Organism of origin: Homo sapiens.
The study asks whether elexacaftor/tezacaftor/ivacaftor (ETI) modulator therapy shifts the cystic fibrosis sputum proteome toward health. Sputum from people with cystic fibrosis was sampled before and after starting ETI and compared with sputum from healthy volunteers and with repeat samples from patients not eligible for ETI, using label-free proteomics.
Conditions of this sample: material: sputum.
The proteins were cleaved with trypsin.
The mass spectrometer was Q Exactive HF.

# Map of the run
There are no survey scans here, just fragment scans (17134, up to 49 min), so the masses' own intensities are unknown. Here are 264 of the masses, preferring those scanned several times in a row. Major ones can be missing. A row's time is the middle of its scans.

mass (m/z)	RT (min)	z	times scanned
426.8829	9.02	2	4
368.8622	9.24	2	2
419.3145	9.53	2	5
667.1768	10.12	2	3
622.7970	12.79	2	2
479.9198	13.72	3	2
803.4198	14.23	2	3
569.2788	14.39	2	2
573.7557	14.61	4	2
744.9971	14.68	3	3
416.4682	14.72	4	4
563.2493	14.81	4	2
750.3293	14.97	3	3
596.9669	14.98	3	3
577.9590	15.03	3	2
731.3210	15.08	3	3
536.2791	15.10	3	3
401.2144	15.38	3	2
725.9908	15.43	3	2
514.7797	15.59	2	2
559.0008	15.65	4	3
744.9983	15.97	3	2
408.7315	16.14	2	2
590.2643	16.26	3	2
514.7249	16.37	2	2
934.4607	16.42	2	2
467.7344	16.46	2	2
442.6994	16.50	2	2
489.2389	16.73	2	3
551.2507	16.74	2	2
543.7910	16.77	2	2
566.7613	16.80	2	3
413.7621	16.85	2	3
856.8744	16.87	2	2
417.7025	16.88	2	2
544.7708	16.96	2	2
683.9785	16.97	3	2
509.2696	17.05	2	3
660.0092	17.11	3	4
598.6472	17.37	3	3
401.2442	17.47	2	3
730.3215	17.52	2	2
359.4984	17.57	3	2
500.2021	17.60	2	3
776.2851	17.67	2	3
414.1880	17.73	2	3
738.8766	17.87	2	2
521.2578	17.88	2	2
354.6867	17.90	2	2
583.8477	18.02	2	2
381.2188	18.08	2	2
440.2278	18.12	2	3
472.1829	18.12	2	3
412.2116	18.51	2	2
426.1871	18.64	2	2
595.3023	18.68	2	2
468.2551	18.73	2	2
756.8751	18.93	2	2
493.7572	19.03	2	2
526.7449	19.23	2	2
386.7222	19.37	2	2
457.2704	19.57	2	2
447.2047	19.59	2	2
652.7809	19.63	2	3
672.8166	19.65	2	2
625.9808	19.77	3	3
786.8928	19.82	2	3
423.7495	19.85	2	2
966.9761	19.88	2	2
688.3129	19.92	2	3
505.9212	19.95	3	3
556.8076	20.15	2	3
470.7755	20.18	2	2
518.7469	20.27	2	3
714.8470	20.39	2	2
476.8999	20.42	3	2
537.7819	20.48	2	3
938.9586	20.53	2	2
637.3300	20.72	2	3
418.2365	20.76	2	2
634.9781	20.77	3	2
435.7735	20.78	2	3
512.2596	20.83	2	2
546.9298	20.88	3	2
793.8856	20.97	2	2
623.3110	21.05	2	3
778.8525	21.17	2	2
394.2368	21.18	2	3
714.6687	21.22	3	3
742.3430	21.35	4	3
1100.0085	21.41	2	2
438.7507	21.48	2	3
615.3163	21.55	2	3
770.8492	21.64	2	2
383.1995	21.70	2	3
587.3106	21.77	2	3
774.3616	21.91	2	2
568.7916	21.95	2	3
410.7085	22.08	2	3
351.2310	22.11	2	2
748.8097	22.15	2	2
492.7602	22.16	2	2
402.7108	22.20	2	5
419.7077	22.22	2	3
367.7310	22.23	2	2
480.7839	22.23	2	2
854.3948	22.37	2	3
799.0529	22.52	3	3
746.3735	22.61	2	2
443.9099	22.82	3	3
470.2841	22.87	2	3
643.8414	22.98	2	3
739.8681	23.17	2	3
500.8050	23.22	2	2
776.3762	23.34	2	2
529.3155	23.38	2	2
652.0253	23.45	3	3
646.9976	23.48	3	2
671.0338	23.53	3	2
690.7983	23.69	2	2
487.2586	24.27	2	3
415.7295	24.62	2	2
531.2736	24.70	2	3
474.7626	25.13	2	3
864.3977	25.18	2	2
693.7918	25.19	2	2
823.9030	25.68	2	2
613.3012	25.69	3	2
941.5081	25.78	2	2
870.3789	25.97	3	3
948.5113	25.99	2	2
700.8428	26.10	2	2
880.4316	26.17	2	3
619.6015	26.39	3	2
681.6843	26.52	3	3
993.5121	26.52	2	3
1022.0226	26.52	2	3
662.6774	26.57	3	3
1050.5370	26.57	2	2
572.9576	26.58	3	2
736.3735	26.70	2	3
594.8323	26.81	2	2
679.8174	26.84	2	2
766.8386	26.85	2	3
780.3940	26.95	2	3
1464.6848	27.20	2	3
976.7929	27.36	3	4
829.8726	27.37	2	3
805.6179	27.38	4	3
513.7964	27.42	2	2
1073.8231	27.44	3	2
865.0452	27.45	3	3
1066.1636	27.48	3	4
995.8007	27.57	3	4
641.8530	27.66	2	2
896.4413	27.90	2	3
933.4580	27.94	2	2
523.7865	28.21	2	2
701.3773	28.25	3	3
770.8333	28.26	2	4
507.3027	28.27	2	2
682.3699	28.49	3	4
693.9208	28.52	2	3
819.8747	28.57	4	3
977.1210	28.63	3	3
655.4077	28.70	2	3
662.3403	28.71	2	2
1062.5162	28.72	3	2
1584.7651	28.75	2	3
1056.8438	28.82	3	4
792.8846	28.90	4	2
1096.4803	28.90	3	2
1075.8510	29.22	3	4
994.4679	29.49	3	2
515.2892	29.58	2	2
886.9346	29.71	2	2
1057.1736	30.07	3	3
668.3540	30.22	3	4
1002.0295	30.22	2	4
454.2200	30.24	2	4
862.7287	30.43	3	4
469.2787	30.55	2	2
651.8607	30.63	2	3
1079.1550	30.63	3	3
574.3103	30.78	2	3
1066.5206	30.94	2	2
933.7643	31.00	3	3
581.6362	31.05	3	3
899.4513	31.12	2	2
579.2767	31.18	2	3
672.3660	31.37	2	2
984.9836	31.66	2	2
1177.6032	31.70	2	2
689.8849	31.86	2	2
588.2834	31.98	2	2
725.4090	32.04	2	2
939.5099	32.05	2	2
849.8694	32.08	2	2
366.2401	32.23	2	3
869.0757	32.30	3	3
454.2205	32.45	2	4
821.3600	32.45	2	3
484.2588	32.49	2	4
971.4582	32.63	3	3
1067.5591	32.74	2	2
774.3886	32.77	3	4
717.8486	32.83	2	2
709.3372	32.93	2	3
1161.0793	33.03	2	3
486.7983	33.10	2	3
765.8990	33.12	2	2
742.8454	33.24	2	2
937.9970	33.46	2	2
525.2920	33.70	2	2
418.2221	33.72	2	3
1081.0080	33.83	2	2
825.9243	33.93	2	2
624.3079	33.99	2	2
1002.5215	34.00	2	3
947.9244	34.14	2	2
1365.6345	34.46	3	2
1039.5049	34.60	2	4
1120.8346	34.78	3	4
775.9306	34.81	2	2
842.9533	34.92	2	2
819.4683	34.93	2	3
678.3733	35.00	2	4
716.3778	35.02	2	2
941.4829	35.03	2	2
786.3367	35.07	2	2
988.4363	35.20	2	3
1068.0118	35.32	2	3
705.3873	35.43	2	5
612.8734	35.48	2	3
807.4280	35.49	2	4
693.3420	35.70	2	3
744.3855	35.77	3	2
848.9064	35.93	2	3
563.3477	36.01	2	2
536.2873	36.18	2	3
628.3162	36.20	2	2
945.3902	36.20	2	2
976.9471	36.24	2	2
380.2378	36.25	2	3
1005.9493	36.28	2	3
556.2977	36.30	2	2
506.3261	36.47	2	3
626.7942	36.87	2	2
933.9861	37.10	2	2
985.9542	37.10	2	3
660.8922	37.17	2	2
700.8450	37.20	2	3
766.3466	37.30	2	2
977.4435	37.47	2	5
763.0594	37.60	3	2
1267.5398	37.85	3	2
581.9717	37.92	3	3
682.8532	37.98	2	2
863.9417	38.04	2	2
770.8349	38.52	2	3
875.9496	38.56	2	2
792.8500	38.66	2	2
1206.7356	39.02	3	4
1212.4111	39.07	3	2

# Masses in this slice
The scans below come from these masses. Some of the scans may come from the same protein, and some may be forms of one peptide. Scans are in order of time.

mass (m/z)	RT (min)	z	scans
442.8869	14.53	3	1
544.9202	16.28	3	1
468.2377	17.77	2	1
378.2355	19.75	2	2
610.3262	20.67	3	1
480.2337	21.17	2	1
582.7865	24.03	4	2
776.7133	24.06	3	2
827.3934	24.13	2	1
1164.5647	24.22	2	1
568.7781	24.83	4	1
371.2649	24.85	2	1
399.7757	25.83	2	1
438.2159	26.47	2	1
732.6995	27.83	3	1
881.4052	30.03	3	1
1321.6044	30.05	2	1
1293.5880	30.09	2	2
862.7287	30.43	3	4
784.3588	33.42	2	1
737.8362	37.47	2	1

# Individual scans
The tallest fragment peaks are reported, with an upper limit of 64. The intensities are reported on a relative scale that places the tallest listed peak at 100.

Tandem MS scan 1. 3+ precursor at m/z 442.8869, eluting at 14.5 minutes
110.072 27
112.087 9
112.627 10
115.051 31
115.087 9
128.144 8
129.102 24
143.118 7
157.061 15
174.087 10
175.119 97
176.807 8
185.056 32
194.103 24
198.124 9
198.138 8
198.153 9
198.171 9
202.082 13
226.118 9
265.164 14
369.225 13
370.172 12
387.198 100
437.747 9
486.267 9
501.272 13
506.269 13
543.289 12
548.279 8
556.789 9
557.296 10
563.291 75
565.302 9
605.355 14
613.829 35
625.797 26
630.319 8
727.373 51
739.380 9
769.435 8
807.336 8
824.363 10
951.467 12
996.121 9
Annotation: R-NH3 immonium at 112.087, a(2) at 174.087, y(1) at 175.119, b(2)-NH3 at 185.056, y(3) 2+ at 194.103, b(2) at 202.082, y(3)-NH3 at 370.172, y(3) at 387.198, y(4) at 486.267, y(9) 2+ at 506.269, y(5) at 543.289, y(10) 2+ at 563.291, y(6) at 630.319, y(7) at 727.373, b(8)-NH3 at 824.363
Top hit: SNNQRPSGVPDR - 99%
Protein: Immunoglobulin lambda variable 1-47 (IGLV1-47, P01700) (or a close relative)

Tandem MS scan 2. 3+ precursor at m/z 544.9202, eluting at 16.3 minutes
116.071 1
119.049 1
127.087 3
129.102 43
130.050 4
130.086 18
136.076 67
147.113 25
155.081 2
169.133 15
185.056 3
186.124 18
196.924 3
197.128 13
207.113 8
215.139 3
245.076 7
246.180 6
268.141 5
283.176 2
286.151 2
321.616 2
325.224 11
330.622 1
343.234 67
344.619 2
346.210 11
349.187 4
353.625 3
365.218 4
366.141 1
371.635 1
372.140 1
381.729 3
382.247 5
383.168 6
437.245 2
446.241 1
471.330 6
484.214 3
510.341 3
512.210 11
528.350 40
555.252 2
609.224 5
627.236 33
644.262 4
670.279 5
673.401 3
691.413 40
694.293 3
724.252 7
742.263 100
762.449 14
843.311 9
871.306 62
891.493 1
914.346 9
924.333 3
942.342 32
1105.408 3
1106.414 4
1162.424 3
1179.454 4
Annotation: y(1)-H2O at 129.102, y(1)-NH3 at 130.086, Y immonium at 136.076, y(1) at 147.113, internal-PV-CO at 169.133, internal-GK at 186.124, internal-PV at 197.128, internal-DE at 245.076, y(2) at 246.180, b(2) at 268.141, internal-GKP at 283.176, y(3)-H2O at 325.224, y(3) at 343.234, y(6) 2+ at 346.210, internal-YGK at 349.187, b(3)-NH3 at 366.141, b(6) 2+ at 371.635, y(7) 2+ at 381.729, internal-GKPV at 382.247, b(3) at 383.168, y(8)-H2O 2+ at 437.245, internal-YGKP at 446.241, y(4) at 471.330, a(4) at 484.214, b(4) at 512.210, y(5) at 528.350, b(5)-H2O at 609.224, b(5) at 627.236, y(6) at 691.413, b(12) 2+ at 694.293, b(6)-H2O at 724.252, b(6) at 742.263, y(7) at 762.449, a(7) at 843.311, b(7) at 871.306, y(8) at 891.493, a(8) at 914.346, b(8)-H2O at 924.333, b(8) at 942.342, b(9) at 1105.408, b(9) 13C at 1106.414, b(10) at 1162.424
Top hit: [-17.0265]-QRDEDDEAYGKPVK - 99%
Protein: Choline transporter-like protein 4 (SLC44A4, Q53GD3)

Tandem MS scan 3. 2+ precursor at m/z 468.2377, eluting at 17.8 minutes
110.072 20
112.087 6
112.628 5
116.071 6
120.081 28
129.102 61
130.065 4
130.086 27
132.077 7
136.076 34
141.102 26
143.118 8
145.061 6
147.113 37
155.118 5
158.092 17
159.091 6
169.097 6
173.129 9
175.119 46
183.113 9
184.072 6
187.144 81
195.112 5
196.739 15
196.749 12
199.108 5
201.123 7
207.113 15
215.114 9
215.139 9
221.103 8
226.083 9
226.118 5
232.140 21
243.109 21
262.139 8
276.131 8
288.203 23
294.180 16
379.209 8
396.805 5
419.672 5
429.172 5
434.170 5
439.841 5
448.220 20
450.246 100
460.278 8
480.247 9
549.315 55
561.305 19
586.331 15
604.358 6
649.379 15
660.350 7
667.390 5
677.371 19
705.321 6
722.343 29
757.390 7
Annotation: R-NH3 immonium at 112.087, F immonium at 120.081, b(2) at 145.061, y(1)-NH3 at 158.092, y(1) at 175.119, y(2)-NH3 at 215.114, y(2) at 232.140, y(3) at 379.209, y(4) at 450.246, y(5) at 549.315, y(6)-NH3 at 660.350, y(6) at 677.371
Top hit: GSNQVAFGR - 99%
Protein: Alpha-amylase 1A (AMY1A, P0DUB6) (or a close relative)

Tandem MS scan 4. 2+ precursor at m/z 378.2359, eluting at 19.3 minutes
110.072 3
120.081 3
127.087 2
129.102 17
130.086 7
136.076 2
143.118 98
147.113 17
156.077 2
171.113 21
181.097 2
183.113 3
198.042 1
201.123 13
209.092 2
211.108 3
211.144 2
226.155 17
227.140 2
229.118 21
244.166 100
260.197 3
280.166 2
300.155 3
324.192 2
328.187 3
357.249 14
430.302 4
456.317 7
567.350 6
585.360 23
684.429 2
Annotation: y(1)-H2O at 129.102, y(1)-NH3 at 130.086, a(2) at 143.118, y(1) at 147.113, b(2) at 171.113, internal-VE-CO at 201.123, internal-VE-H2O at 211.108, internal-LP at 211.144, y(2)-H2O at 226.155, y(2)-NH3 at 227.140, internal-VE at 229.118, y(2) at 244.166, b(3) at 300.155, internal-VEV at 328.187, y(3) at 357.249, y(4) at 456.317, y(5)-H2O at 567.350, y(5) at 585.360, y(6) at 684.429
Top hit: AVEVLPK - 99%
Protein: Gelsolin (GSN, P06396)

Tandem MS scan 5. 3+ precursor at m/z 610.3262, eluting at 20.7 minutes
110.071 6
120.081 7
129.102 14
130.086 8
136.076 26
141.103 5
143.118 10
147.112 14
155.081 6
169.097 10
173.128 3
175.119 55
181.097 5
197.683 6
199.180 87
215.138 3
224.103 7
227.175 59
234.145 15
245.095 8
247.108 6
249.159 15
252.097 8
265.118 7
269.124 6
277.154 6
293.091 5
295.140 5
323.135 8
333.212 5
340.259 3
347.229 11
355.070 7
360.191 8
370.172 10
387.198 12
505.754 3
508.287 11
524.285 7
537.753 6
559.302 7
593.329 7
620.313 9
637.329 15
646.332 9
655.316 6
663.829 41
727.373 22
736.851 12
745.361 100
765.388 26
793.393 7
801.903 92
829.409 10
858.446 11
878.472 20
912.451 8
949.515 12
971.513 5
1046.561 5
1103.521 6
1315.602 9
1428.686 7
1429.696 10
Against scan 1, the neutral mass is about 502.32 Da heavier. Shared peaks include scan 1's y(1), y(3) and y(7).
Annotation: Y immonium at 136.076, y(1) at 175.119, a(2) at 199.180, b(2) at 227.175, internal-IY-CO at 249.159, internal-IY at 277.154, b(3) at 340.259, y(3)-NH3 at 370.172, y(3) at 387.198, y(11) 2+ at 620.313, y(12)-NH3 2+ at 655.316, y(12) 2+ at 663.829, y(7) at 727.373, y(13)-NH3 2+ at 736.851, y(13) 2+ at 745.361, y(14)-NH3 2+ at 793.393, y(14) 2+ at 801.903, y(15) 2+ at 858.446
Top hit: LLIYSNNQRPSGVPDR - 99%
Protein: Immunoglobulin lambda variable 1-47 (IGLV1-47, P01700) (or a close relative)

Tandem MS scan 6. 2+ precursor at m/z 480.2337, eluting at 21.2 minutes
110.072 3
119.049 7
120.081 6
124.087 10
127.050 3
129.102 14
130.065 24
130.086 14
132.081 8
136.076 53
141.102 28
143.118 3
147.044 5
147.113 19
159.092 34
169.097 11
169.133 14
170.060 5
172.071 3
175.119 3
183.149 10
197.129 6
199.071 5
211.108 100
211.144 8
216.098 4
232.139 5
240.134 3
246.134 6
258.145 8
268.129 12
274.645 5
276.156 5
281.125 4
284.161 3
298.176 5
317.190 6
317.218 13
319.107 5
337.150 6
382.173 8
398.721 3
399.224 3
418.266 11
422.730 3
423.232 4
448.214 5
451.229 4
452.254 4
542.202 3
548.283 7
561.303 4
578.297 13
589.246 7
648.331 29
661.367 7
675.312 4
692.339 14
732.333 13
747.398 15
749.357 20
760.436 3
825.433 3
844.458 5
Annotation: y(1)-H2O at 129.102, y(1)-NH3 at 130.086, y(1) at 147.113, b(2) at 211.108, a(3) at 240.134, b(3) at 268.129, y(3) at 317.218, internal-C[+57.0215]TG at 319.107, b(4) at 382.173, y(4) at 418.266, b(5) at 542.202, y(5) at 578.297, y(6)-NH3 at 675.312, y(6) at 692.339, y(7)-NH3 at 732.333, y(7) at 749.357
Top hit: IN[-17.0265]GNC[+57.0215]TGIK - 75%; alternatively another sequence or form - 25%
Protein: Alpha-amylase 1A (AMY1A, P0DUB6) (or a close relative), if the peptide is right

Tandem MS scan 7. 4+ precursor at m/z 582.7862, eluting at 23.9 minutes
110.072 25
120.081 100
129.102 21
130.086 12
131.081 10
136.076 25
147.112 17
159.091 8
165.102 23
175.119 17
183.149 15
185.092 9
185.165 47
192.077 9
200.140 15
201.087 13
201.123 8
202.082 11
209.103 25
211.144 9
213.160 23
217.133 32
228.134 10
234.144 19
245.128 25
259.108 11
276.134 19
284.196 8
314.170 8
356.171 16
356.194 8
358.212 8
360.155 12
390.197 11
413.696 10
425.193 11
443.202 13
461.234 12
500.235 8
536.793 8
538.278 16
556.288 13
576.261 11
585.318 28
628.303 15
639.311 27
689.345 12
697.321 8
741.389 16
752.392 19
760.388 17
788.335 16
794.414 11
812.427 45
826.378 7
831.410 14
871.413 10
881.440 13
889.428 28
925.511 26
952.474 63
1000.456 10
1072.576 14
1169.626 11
Annotation: H immonium at 110.072, F immonium at 120.081, y(1)-H2O at 129.102, y(1)-NH3 at 130.086, y(1) at 147.112, internal-AE at 201.087, internal-SI at 201.123, internal-SN at 202.082, b(2) at 209.103, internal-PF-CO at 217.133, y(2) at 234.144, internal-PF at 245.128, b(3) at 356.171, internal-PFI at 358.212, internal-DPF at 360.155, b(8)-H2O 2+ at 413.696, b(4)-H2O at 425.193, b(4) at 443.202, y(9) 2+ at 536.793, b(5)-H2O at 538.278, b(5) at 556.288, y(10) 2+ at 585.318, y(5) at 628.303, y(6) at 741.389, y(7)-H2O at 794.414, y(7) at 812.427, b(8)-H2O at 826.378, y(8) at 925.511, y(9) at 1072.576, y(10) at 1169.626
Top hit: AHFSISNSAEDPFIAIH[+57.0215]AESK - 60%; alternatively AHFSISNSAEDPFIAIHAE[+57.0215]SK - 10%; alternatively another sequence or form - 30%
Positional isomers that this scan does not fully resolve.
Protein: Alpha-amylase 1A (AMY1A, P0DUB6) (or a close relative), if the peptide is right

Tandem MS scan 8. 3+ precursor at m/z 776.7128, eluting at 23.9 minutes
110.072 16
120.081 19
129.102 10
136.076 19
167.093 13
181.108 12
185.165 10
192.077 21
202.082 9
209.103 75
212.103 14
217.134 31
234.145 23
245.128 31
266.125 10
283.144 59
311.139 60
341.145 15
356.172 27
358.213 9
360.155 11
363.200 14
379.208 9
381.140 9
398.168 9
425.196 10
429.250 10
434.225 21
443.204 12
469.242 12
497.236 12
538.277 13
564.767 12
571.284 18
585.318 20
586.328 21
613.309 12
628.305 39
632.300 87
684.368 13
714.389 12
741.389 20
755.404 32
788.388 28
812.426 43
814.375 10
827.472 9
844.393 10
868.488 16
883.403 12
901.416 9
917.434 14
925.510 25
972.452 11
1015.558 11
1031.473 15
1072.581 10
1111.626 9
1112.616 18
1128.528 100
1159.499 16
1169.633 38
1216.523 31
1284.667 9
Annotation: H immonium at 110.072, F immonium at 120.081, y(1)-H2O at 129.102, a(2) at 181.108, b(2) at 209.103, y(2) at 234.145, b(3) at 356.172, internal-PFI at 358.213, internal-DPF at 360.155, internal-AIH[+57.0215] at 379.208, b(4)-H2O at 425.196, internal-PFIA at 429.250, y(4) at 434.225, b(4) at 443.204, b(5)-H2O at 538.277, y(10) 2+ at 585.318, y(5) at 628.305, y(6) at 741.389, y(7) at 812.426, b(8) at 844.393, y(8) at 925.510, y(9) at 1072.581, b(11) at 1159.499, y(10) at 1169.633, y(11) at 1284.667
Top hit: AHFSISNSAEDPFIAIH[+57.0215]AESK - 70%; alternatively another sequence or form - 30%
Protein: Alpha-amylase 1A (AMY1A, P0DUB6) (or a close relative), if the peptide is right

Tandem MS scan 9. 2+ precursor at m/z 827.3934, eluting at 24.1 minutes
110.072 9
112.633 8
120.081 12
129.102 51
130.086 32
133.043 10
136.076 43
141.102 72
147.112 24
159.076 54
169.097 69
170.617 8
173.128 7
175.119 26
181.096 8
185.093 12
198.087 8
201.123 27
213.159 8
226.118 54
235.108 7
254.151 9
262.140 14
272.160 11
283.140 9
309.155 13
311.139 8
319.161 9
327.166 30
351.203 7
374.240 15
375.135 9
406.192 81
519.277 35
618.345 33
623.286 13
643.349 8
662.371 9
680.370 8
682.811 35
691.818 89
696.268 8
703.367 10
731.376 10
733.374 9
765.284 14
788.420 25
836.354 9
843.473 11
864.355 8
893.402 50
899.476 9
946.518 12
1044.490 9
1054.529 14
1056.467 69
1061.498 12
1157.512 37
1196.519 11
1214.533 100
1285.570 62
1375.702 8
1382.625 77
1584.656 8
Annotation: y(1)-H2O at 129.102, y(1)-NH3 at 130.086, C(cam) immonium at 133.043, Y immonium at 136.076, internal-PA-CO at 141.102, y(1) at 147.112, b(2) at 159.076, internal-PA at 169.097, internal-IS-CO at 173.128, internal-IS at 201.123, internal-VI at 213.159, internal-PAG at 226.118, b(3)-H2O at 254.151, y(2) at 262.140, b(3) at 272.160, y(3) at 319.161, internal-PAGT at 327.166, b(4)-H2O at 351.203, internal-C[+57.0215]DV at 375.135, y(4) at 406.192, y(5) at 519.277, y(6) at 618.345, y(13)-H2O 2+ at 682.811, y(13) 2+ at 691.818, y(7) at 733.374, y(8) at 893.402, y(9) at 1056.467, y(10) at 1157.512, y(11)-H2O at 1196.519, y(11) at 1214.533, y(12) at 1285.570, y(13) at 1382.625
Top hit: TGLPAGTYC[+57.0215]DVISGDK - 99%
Protein: Alpha-amylase 1A (AMY1A, P0DUB6) (or a close relative)

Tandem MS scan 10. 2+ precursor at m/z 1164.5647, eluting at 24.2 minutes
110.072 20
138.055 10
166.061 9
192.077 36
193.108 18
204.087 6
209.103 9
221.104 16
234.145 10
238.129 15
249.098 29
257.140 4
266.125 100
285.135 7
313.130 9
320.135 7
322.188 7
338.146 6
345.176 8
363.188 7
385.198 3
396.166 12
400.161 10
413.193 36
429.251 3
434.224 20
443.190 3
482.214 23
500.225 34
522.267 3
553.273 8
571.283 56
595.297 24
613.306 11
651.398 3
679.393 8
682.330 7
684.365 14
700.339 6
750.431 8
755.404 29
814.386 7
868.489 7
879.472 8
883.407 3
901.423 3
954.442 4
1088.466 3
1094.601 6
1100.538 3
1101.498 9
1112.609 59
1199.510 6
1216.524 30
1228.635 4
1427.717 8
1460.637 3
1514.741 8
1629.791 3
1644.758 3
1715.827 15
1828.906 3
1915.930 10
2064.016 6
Annotation: H immonium at 110.072, internal-HA at 209.103, y(2) at 234.145, a(2) at 238.129, internal-HF-CO at 257.140, b(2) at 266.125, internal-HF at 285.135, internal-HAE-H2O at 320.135, internal-AIH at 322.188, internal-HAE at 338.146, y(3)-H2O at 345.176, y(3) at 363.188, a(3) at 385.198, b(3) at 413.193, internal-PFIA at 429.251, y(4) at 434.224, b(4)-H2O at 482.214, b(4) at 500.225, y(5)-H2O at 553.273, y(5) at 571.283, b(5)-H2O at 595.297, b(5) at 613.306, internal-PFIAIH at 679.393, b(6)-H2O at 682.330, y(6) at 684.365, b(6) at 700.339, y(7) at 755.404, b(7) at 814.386, y(8) at 868.489, b(8)-H2O at 883.407, b(8) at 901.423, b(9)-H2O at 954.442, y(10)-H2O at 1094.601, y(20) 2+ at 1100.538, b(10) at 1101.498, y(10) at 1112.609, b(11) at 1216.524, y(13) at 1427.717, b(13) at 1460.637, y(14) at 1514.741, b(15) at 1644.758, y(16) at 1715.827, y(17) at 1828.906, y(18) at 1915.930
Top hit: [+57.0215]-AHFSISNSAEDPFIAIHAESK - 85%; alternatively another sequence or form - 15%
Protein: Alpha-amylase 1A (AMY1A, P0DUB6) (or a close relative)

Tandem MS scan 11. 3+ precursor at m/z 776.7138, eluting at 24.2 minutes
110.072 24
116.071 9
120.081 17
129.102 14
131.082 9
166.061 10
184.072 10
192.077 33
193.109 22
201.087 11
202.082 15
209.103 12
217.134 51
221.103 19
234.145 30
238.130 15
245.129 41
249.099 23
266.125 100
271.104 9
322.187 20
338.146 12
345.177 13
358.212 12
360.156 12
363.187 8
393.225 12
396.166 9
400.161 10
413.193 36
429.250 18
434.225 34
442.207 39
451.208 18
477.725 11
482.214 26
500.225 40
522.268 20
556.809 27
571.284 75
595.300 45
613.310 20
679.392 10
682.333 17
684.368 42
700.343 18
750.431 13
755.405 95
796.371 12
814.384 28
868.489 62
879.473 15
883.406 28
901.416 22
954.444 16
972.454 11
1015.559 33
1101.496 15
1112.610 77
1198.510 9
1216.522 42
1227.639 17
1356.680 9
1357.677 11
The same neutral mass as scan 10, in a different charge state and at about the same time. Recurring here: scan 10's y(2), y(3), y(4), y(5), y(6), y(7), y(8) and y(10).
Annotation: H immonium at 110.072, F immonium at 120.081, y(1)-H2O at 129.102, internal-SN-H2O at 184.072, internal-AE at 201.087, internal-SN at 202.082, y(4)-NH3 2+ at 209.103, internal-PF-CO at 217.134, y(2) at 234.145, a(2) at 238.130, internal-PF at 245.129, b(2) at 266.125, internal-AIH at 322.187, internal-HAE at 338.146, y(3)-H2O at 345.177, internal-PFI at 358.212, internal-DPF at 360.156, y(3) at 363.187, internal-AIHA at 393.225, b(3) at 413.193, internal-PFIA at 429.250, y(4) at 434.225, b(8)-H2O 2+ at 442.207, b(8) 2+ at 451.208, b(9)-H2O 2+ at 477.725, b(4)-H2O at 482.214, b(4) at 500.225, y(10) 2+ at 556.809, y(5) at 571.284, b(5)-H2O at 595.300, b(5) at 613.310, internal-PFIAIH at 679.392, b(6)-H2O at 682.333, y(6) at 684.368, b(6) at 700.343, y(7) at 755.405, b(7)-H2O at 796.371, b(7) at 814.384, y(8) at 868.489, b(8)-H2O at 883.406, b(8) at 901.416, b(9)-H2O at 954.444, b(9) at 972.454, y(9) at 1015.559, b(10) at 1101.496, y(10) at 1112.610, b(11)-H2O at 1198.510, b(11) at 1216.522, y(11) at 1227.639, y(12) at 1356.680, y(12) 13C at 1357.677
Top hit: [+57.0215]-AHFSISNSAEDPFIAIHAESK - 70%; alternatively another sequence or form - 30%
Protein: Alpha-amylase 1A (AMY1A, P0DUB6) (or a close relative), if the peptide is right

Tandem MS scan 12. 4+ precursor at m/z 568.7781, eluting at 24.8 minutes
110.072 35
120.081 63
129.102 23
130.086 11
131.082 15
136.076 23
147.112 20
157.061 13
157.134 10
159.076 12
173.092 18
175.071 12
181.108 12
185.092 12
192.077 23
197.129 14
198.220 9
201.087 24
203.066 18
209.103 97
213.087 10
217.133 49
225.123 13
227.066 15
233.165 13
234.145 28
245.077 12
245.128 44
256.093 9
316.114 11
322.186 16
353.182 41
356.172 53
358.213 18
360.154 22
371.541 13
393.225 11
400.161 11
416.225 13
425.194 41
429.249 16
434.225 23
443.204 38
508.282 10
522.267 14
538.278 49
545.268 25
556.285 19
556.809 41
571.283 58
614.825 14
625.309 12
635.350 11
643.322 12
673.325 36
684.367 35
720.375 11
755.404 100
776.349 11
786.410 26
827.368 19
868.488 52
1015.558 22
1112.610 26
Compared with scan 10, this peptide measures about 56.03 Da lighter. Shared peaks include scan 10's y(2), y(4), y(5), y(6), y(7), y(8) and y(10).
Annotation: H immonium at 110.072, F immonium at 120.081, y(1)-H2O at 129.102, y(1)-NH3 at 130.086, internal-SA-CO at 131.082, y(1) at 147.112, internal-SA at 159.076, y(3)-H2O 2+ at 173.092, internal-SN[+0.9840]-CO at 175.071, a(2) at 181.108, internal-DP-CO at 185.092, internal-AE at 201.087, internal-SN[+0.9840] at 203.066, b(2) at 209.103, internal-DP at 213.087, internal-PF-CO at 217.133, internal-ED-H2O at 227.066, y(2) at 234.145, internal-ED at 245.077, internal-PF at 245.128, internal-AED at 316.114, internal-AIH at 322.186, b(3) at 356.172, internal-PFI at 358.213, internal-DPF at 360.154, y(10) 3+ at 371.541, internal-AIHA at 393.225, b(4)-H2O at 425.194, internal-PFIA at 429.249, y(4) at 434.225, b(4) at 443.204, y(9) 2+ at 508.282, b(5)-H2O at 538.278, b(5) at 556.285, y(10) 2+ at 556.809, y(5) at 571.283, b(6)-H2O at 625.309, b(6) at 643.322, y(6) at 684.367, y(7) at 755.404, b(8)-H2O at 827.368, y(8) at 868.488, y(9) at 1015.558, y(10) at 1112.610
Top hit: AHFSISN[+0.9840]SAEDPFIAIHAESK - 85%; alternatively AHFSISNSAEDPFIAIHAESK isolated at M+1 - 5%
Deamidation and a 13C precursor both add about 1 Da.
Protein: Alpha-amylase 1A (AMY1A, P0DUB6) (or a close relative)

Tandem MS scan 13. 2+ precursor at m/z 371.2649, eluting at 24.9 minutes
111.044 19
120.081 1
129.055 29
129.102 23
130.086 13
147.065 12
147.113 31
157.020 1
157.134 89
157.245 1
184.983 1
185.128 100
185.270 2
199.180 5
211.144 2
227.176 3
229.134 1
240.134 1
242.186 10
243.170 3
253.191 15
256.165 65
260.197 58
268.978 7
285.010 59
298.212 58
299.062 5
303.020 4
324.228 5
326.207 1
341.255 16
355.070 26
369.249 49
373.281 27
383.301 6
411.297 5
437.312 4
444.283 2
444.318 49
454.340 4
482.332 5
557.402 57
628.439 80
Annotation: y(1)-H2O at 129.102, y(1)-NH3 at 130.086, y(1) at 147.113, a(2) at 157.134, b(2) at 185.128, internal-LL-CO at 199.180, internal-LL at 227.176, y(2)-H2O at 242.186, y(2)-NH3 at 243.170, internal-AIA at 256.165, y(2) at 260.197, b(3) at 298.212, a(4) at 341.255, b(4) at 369.249, y(3) at 373.281, internal-IALL at 411.297, y(4) at 444.318, a(5) at 454.340, b(5) at 482.332, y(5) at 557.402, y(6) at 628.439
Top hit: IAIALLK - 98%
Protein: Choline transporter-like protein 4 (SLC44A4, Q53GD3) (or a close relative)

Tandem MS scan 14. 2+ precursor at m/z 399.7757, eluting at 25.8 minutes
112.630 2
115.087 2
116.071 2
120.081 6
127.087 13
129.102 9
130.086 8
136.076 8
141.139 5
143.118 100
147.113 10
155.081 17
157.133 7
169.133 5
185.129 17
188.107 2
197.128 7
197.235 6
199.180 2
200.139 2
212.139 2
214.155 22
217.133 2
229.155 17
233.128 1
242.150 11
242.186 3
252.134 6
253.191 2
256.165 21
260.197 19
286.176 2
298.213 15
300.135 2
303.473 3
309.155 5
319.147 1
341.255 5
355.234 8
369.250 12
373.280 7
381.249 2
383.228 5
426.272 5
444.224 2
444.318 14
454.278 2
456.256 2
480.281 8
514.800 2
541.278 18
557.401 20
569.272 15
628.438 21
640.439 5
Relative to scan 13, this peptide measures about 57.02 Da heavier. Shared peaks include scan 13's y(1), y(2), y(3), y(4), y(5) and y(6). Moved by the same mass: scan 13's b(2) to 242.150, b(3) to 355.234, b(4) to 426.272.
Annotation: y(1)-H2O at 129.102, y(1)-NH3 at 130.086, a(1) at 143.118, y(1) at 147.113, internal-AI-CO at 157.133, internal-AI at 185.129, a(2) at 214.155, b(2) at 242.150, y(2)-H2O at 242.186, internal-AIA at 256.165, y(2) at 260.197, internal-IAL at 298.213, b(3) at 355.234, internal-AIAL at 369.250, y(3) at 373.280, b(4) at 426.272, y(4) at 444.318, y(5) at 557.401, y(6) at 628.438
Top hit: [+57.0215]-IAIALLK - 90%
Protein: Choline transporter-like protein 4 (SLC44A4, Q53GD3) (or a close relative)

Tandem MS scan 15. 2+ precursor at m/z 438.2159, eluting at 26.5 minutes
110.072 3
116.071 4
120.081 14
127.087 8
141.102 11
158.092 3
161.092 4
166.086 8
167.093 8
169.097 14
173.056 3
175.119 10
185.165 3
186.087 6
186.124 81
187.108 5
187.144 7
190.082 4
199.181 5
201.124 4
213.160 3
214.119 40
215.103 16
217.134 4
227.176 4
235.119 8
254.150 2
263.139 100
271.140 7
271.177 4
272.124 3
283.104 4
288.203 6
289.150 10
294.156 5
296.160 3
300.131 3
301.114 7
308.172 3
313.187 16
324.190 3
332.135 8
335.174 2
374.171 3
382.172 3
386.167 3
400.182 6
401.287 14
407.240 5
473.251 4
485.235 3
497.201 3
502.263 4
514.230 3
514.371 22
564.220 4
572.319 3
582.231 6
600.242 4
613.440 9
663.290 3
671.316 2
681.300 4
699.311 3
Annotation: F immonium at 120.081, internal-GQ-CO at 158.092, y(1) at 166.086, internal-DG at 173.056, internal-GQ at 186.087, a(2) at 186.124, internal-VD-CO at 187.108, b(2) at 214.119, internal-VD at 215.103, y(2) at 263.139, internal-VDG at 272.124, b(3)-NH3 at 296.160, internal-DGQ at 301.114, b(3) at 313.187, y(3)-NH3 at 374.171, internal-VDGQ at 400.182, b(5) at 485.235
Top hit: NVVDGQPF - 95%
Protein: Alpha-amylase 1A (AMY1A, P0DUB6) (or a close relative)

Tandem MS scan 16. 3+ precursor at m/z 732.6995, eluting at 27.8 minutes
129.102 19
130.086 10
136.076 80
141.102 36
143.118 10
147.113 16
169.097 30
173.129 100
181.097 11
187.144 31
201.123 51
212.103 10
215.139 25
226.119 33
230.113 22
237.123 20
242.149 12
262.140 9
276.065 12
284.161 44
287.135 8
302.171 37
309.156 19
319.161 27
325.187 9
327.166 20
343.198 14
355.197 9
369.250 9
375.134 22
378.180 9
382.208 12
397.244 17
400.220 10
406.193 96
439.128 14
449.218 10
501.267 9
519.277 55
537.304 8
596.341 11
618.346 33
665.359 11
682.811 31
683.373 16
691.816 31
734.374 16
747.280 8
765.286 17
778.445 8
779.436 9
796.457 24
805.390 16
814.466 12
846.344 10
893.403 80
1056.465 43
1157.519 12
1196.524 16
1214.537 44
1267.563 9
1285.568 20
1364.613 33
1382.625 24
Compared with scan 9, the neutral mass is about 542.30 Da heavier. Recurring here: scan 9's y(6), y(8), y(9), y(10), y(11), y(12), y(13) and y(13) 2+. Moved by the same mass: scan 9's b(3) to 814.466 (b(8) here).
Annotation: y(1)-H2O at 129.102, y(1)-NH3 at 130.086, Y immonium at 136.076, internal-PA-CO at 141.102, y(1) at 147.113, internal-PA at 169.097, a(2) at 173.129, internal-LT-CO at 187.144, b(2) at 201.123, internal-QT-H2O at 212.103, internal-LT at 215.139, internal-PAG at 226.119, internal-QT at 230.113, internal-LQ at 242.149, y(2) at 262.140, internal-C[+57.0215]D at 276.065, b(3)-H2O at 284.161, internal-QTG at 287.135, b(3) at 302.171, y(3) at 319.161, internal-TLQ-H2O at 325.187, internal-PAGT at 327.166, internal-TLQ at 343.198, internal-C[+57.0215]DV at 375.134, b(4)-H2O at 397.244, internal-LQTG at 400.220, y(4) at 406.193, internal-YC[+57.0215]D at 439.128, y(5)-H2O at 501.267, y(5) at 519.277, y(6) at 618.346, y(13)-H2O 2+ at 682.811, b(7)-H2O at 683.373, y(13) 2+ at 691.816, b(8)-H2O at 796.457, b(8) at 814.466, y(8) at 893.403, y(9) at 1056.465, y(10) at 1157.519, y(11)-H2O at 1196.524, y(11) at 1214.537, y(12)-H2O at 1267.563, y(12) at 1285.568, y(13)-H2O at 1364.613, y(13) at 1382.625
Top hit: SLTLQTGLPAGTYC[+57.0215]DVISGDK - 99%
Protein: Alpha-amylase 1A (AMY1A, P0DUB6) (or a close relative)

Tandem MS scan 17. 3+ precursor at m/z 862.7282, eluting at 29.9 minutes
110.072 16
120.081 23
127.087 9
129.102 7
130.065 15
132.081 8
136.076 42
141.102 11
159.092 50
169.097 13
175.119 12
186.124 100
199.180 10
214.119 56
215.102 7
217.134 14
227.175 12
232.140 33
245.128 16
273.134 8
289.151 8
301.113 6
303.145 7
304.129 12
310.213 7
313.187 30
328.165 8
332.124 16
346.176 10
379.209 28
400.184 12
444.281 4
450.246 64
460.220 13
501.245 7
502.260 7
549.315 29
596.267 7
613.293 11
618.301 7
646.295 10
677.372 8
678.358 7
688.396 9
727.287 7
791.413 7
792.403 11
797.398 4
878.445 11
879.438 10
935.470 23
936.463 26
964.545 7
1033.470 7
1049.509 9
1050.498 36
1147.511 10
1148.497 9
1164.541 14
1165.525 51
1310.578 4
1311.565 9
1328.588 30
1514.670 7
Relative to scan 3, the neutral mass is about 1650.70 Da heavier. The peaks in common include scan 3's y(1), y(2), y(3), y(4), y(5) and y(6).
Annotation: F immonium at 120.081, Y immonium at 136.076, W immonium at 159.092, y(1) at 175.119, a(2) at 186.124, b(2) at 214.119, internal-VD at 215.102, internal-PF-CO at 217.134, y(2) at 232.140, internal-PF at 245.128, internal-DGQ at 301.113, b(3) at 313.187, internal-PFT-H2O at 328.165, internal-PFT at 346.176, y(3) at 379.209, internal-VDGQ at 400.184, y(4) at 450.246, internal-PFTN at 460.220, y(5) at 549.315, b(6)-NH3 at 596.267, b(6) at 613.293, internal-PFTNW at 646.295, y(6) at 677.372, y(7) at 791.413, y(8) at 878.445, y(9) at 935.470, y(10)-NH3 at 1033.470, y(10) at 1050.498, y(11)-H2O at 1147.511, y(11)-NH3 at 1148.497, y(11) at 1165.525, y(12)-H2O at 1310.578, y(12)-NH3 at 1311.565, y(12) at 1328.588, y(13) at 1514.670
Top hit: NVVDGQPFTNWYDN[+0.9840]GSNQVAFGR - 80%; alternatively NVVDGQPFTNWYDNGSNQ[+0.9840]VAFGR - 10%; alternatively NVVDGQPFTNWYDNGSN[+0.9840]QVAFGR - 10%
Positional isomers that this scan does not fully resolve.
Protein: Alpha-amylase 1A (AMY1A, P0DUB6) (or a close relative)

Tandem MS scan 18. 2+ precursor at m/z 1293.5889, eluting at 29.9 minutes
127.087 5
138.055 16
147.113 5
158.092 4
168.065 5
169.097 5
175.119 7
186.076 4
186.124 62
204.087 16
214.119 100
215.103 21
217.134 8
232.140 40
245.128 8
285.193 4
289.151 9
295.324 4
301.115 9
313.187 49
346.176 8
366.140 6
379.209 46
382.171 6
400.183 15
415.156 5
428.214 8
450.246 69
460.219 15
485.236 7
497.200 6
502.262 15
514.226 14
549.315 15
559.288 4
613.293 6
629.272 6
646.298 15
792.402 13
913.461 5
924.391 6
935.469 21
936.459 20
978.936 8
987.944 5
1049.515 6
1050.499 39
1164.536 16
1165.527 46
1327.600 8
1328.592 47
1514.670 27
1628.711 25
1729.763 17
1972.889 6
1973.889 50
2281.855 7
Against scan 3, the neutral mass is about 1650.70 Da heavier. The peaks in common include that scan's y(1), y(2), y(3), y(4) and y(5).
Annotation: y(1)-NH3 at 158.092, y(1) at 175.119, a(2) at 186.124, b(2) at 214.119, internal-VD at 215.103, internal-PF-CO at 217.134, y(2) at 232.140, internal-PF at 245.128, a(3) at 285.193, internal-DGQ at 301.115, b(3) at 313.187, internal-PFT at 346.176, y(3) at 379.209, internal-VDGQ at 400.183, b(4) at 428.214, y(4) at 450.246, internal-PFTN at 460.219, b(5) at 485.236, y(5) at 549.315, b(6) at 613.293, internal-PFTNW at 646.298, y(7) at 792.402, y(9) at 936.459, y(17)-NH3 2+ at 978.936, y(10) at 1050.499, y(11) at 1165.527, y(12) at 1328.592, y(13) at 1514.670, y(14) at 1628.711, y(15) at 1729.763, y(17) at 1973.889
Top hit: NVVDGQPFTNWYDNGSNQ[+0.9840]VAFGR - 55%; alternatively NVVDGQPFTNWYDNGSN[+0.9840]QVAFGR - 30%; alternatively NVVDGQPFTNWYDN[+0.9840]GSNQVAFGR - 15%
Positional isomers that this scan does not fully resolve.
Protein: Alpha-amylase 1A (AMY1A, P0DUB6) (or a close relative)

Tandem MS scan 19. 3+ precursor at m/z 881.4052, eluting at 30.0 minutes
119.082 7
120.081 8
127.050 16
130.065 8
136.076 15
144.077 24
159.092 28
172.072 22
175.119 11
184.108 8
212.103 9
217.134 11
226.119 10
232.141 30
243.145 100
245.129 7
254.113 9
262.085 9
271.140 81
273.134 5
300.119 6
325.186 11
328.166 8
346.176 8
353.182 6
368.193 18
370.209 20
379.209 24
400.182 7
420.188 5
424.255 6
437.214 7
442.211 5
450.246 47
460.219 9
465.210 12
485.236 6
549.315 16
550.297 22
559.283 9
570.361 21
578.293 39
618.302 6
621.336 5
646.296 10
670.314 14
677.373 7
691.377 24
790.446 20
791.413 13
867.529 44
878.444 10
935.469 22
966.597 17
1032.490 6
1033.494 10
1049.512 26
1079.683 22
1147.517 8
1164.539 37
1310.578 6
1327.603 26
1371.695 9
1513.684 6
Compared with scan 3, the neutral mass is about 1706.73 Da heavier. The peaks in common include that scan's y(1), y(2), y(3), y(4), y(5) and y(6).
Annotation: F immonium at 120.081, Y immonium at 136.076, a(1) at 144.077, W immonium at 159.092, b(1) at 172.072, y(1) at 175.119, internal-PF-CO at 217.134, internal-QP at 226.119, y(2) at 232.141, a(2) at 243.145, internal-PF at 245.129, b(2)-NH3 at 254.113, b(2) at 271.140, internal-PFT-H2O at 328.166, internal-PFT at 346.176, b(3)-NH3 at 353.182, b(3) at 370.209, y(3) at 379.209, internal-VDGQ at 400.182, y(4) at 450.246, internal-PFTN at 460.219, b(4) at 485.236, y(5) at 549.315, internal-PFTNW at 646.296, b(6) at 670.314, y(6) at 677.373, y(7) at 791.413, y(8) at 878.444, y(9) at 935.469, y(10)-NH3 at 1032.490, y(10) at 1049.512, y(11)-NH3 at 1147.517, y(11) at 1164.539, y(12)-NH3 at 1310.578, y(12) at 1327.603, y(13) at 1513.684
Top hit: [+57.0215]-NVVDGQPFTNWYDNGSNQVAFGR - 90%
Protein: Alpha-amylase 1A (AMY1A, P0DUB6) (or a close relative)

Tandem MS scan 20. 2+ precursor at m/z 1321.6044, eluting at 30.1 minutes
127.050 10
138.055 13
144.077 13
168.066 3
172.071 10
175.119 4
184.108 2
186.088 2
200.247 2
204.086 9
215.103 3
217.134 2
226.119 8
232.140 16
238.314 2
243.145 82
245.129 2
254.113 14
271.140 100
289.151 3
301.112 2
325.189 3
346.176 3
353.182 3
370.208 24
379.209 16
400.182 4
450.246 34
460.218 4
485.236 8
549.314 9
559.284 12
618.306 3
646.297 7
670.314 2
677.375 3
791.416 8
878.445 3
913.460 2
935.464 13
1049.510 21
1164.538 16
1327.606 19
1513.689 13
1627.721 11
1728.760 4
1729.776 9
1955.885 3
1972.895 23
Same neutral mass as scan 19, at another charge and at about the same time. The peaks in common include that scan's y(6), y(7), y(8), y(9), y(10), y(11), y(12) and y(13).
Annotation: a(1) at 144.077, b(1) at 172.071, y(1) at 175.119, internal-GQ at 186.088, internal-VD at 215.103, internal-PF-CO at 217.134, internal-QP at 226.119, y(2) at 232.140, a(2) at 243.145, internal-PF at 245.129, b(2)-NH3 at 254.113, b(2) at 271.140, internal-DGQ at 301.112, internal-PFT at 346.176, b(3)-NH3 at 353.182, b(3) at 370.208, y(3) at 379.209, internal-VDGQ at 400.182, y(4) at 450.246, internal-PFTN at 460.218, b(4) at 485.236, y(5) at 549.314, internal-PFTNW at 646.297, b(6) at 670.314, y(6) at 677.375, y(7) at 791.416, y(8) at 878.445, y(9) at 935.464, y(10) at 1049.510, y(11) at 1164.538, y(12) at 1327.606, y(13) at 1513.689, y(14) at 1627.721, y(15) at 1728.760, y(17) at 1972.895
Top hit: [+57.0215]-NVVDGQPFTNWYDNGSNQVAFGR - 85%; alternatively another sequence or form - 15%
Protein: Alpha-amylase 1A (AMY1A, P0DUB6) (or a close relative)

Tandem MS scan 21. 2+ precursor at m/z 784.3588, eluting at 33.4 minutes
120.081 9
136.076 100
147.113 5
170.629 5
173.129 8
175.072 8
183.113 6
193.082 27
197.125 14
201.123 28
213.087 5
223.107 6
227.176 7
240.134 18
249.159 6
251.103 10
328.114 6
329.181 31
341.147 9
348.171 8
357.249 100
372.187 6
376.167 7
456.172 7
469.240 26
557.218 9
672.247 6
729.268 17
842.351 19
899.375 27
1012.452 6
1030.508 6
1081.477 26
Annotation: Y immonium at 136.076, internal-LS-CO at 173.129, y(2)-H2O at 175.072, internal-LS-H2O at 183.113, y(2) at 193.082, internal-LS at 201.123, b(2) at 213.087, internal-SY-CO at 223.107, internal-SY at 251.103, b(3) at 328.114, internal-PDQ at 341.147, b(4) at 456.172, b(5) at 557.218, b(6) at 672.247, b(7) at 729.268, b(8) at 842.351, b(9) at 899.375, b(10) at 1012.452, b(11)-H2O at 1081.477
Top hit: DPDQTDGLGLSYLSS - 99%
Protein: Gelsolin (GSN, P06396)

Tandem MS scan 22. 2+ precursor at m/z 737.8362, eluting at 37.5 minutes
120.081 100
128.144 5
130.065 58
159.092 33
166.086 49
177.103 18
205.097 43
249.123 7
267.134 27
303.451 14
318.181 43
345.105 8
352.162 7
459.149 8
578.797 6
Annotation: F immonium at 120.081, W immonium at 159.092, y(1) at 166.086, a(2) at 177.103, b(2) at 205.097, y(2)-H2O at 249.123, y(2) at 267.134, b(3) at 318.181, internal-NDD at 345.105, internal-NNDD at 459.149
Top hit: GFIVFNNDDWTF - 75%; alternatively another sequence or form - 25%
Protein: Alpha-amylase 1A (AMY1A, P0DUB6) (or a close relative), if the peptide is right

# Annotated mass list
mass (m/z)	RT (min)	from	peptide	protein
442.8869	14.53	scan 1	SNNQRPSGVPDR	IGLV1-47 (or a close relative)
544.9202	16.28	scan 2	[-17.0265]-QRDEDDEAYGKPVK	SLC44A4
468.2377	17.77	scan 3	GSNQVAFGR	AMY1A (or a close relative)
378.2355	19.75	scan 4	AVEVLPK	GSN
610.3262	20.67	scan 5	LLIYSNNQRPSGVPDR	IGLV1-47 (or a close relative)
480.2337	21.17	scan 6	IN[-17.0265]GNC[+57.0215]TGIK (uncertain)	AMY1A (or a close relative), if the peptide is right
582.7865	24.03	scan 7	AHFSISNSAEDPFIAIH[+57.0215]AESK (uncertain)	AMY1A (or a close relative), if the peptide is right
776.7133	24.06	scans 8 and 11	AHFSISNSAEDPFIAIH[+57.0215]AESK (uncertain)	AMY1A (or a close relative), if the peptide is right
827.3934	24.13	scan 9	TGLPAGTYC[+57.0215]DVISGDK	AMY1A (or a close relative)
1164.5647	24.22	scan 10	[+57.0215]-AHFSISNSAEDPFIAIHAESK	AMY1A (or a close relative)
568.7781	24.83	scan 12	AHFSISN[+0.9840]SAEDPFIAIHAESK	AMY1A (or a close relative)
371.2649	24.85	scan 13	IAIALLK	SLC44A4 (or a close relative)
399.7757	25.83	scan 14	[+57.0215]-IAIALLK	SLC44A4 (or a close relative)
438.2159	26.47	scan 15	NVVDGQPF	AMY1A (or a close relative)
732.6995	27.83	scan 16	SLTLQTGLPAGTYC[+57.0215]DVISGDK	AMY1A (or a close relative)
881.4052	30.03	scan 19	[+57.0215]-NVVDGQPFTNWYDNGSNQVAFGR	AMY1A (or a close relative)
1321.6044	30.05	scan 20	[+57.0215]-NVVDGQPFTNWYDNGSNQVAFGR	AMY1A (or a close relative)
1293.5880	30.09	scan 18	NVVDGQPFTNWYDNGSNQ[+0.9840]VAFGR (site uncertain)	AMY1A (or a close relative)
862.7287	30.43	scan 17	NVVDGQPFTNWYDN[+0.9840]GSNQVAFGR (site uncertain)	AMY1A (or a close relative)
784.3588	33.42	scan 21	DPDQTDGLGLSYLSS	GSN
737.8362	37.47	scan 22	GFIVFNNDDWTF (uncertain)	AMY1A (or a close relative), if the peptide is right

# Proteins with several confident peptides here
- Scans 1 and 5: 2 peptides of Immunoglobulin lambda variable 1-47 (IGLV1-47, P01700). These scans cover residues 66-81 of its 117 residues. Each could also come from a close relative.
- Scans 2, 13 and 14: 2 peptides of Choline transporter-like protein 4 (SLC44A4, Q53GD3). These scans cover residues 5-18 and 336-342 of its 710 residues. 1 of the peptides could also come from a close relative.
- Scans 3, 9, 10, 12, 15, 16, 17, 18, 19 and 20: 6 peptides of Alpha-amylase 1A (AMY1A, P0DUB6). These scans cover residues 414-436, 452-472 and 490-510 of its 511 residues. Each could also come from a close relative. Scans 6, 7, 8, 11 and 22 may belong here too.
- Scans 4 and 21: 2 peptides of Gelsolin (GSN, P06396). These scans cover residues 398-412 and 578-584 of its 782 residues.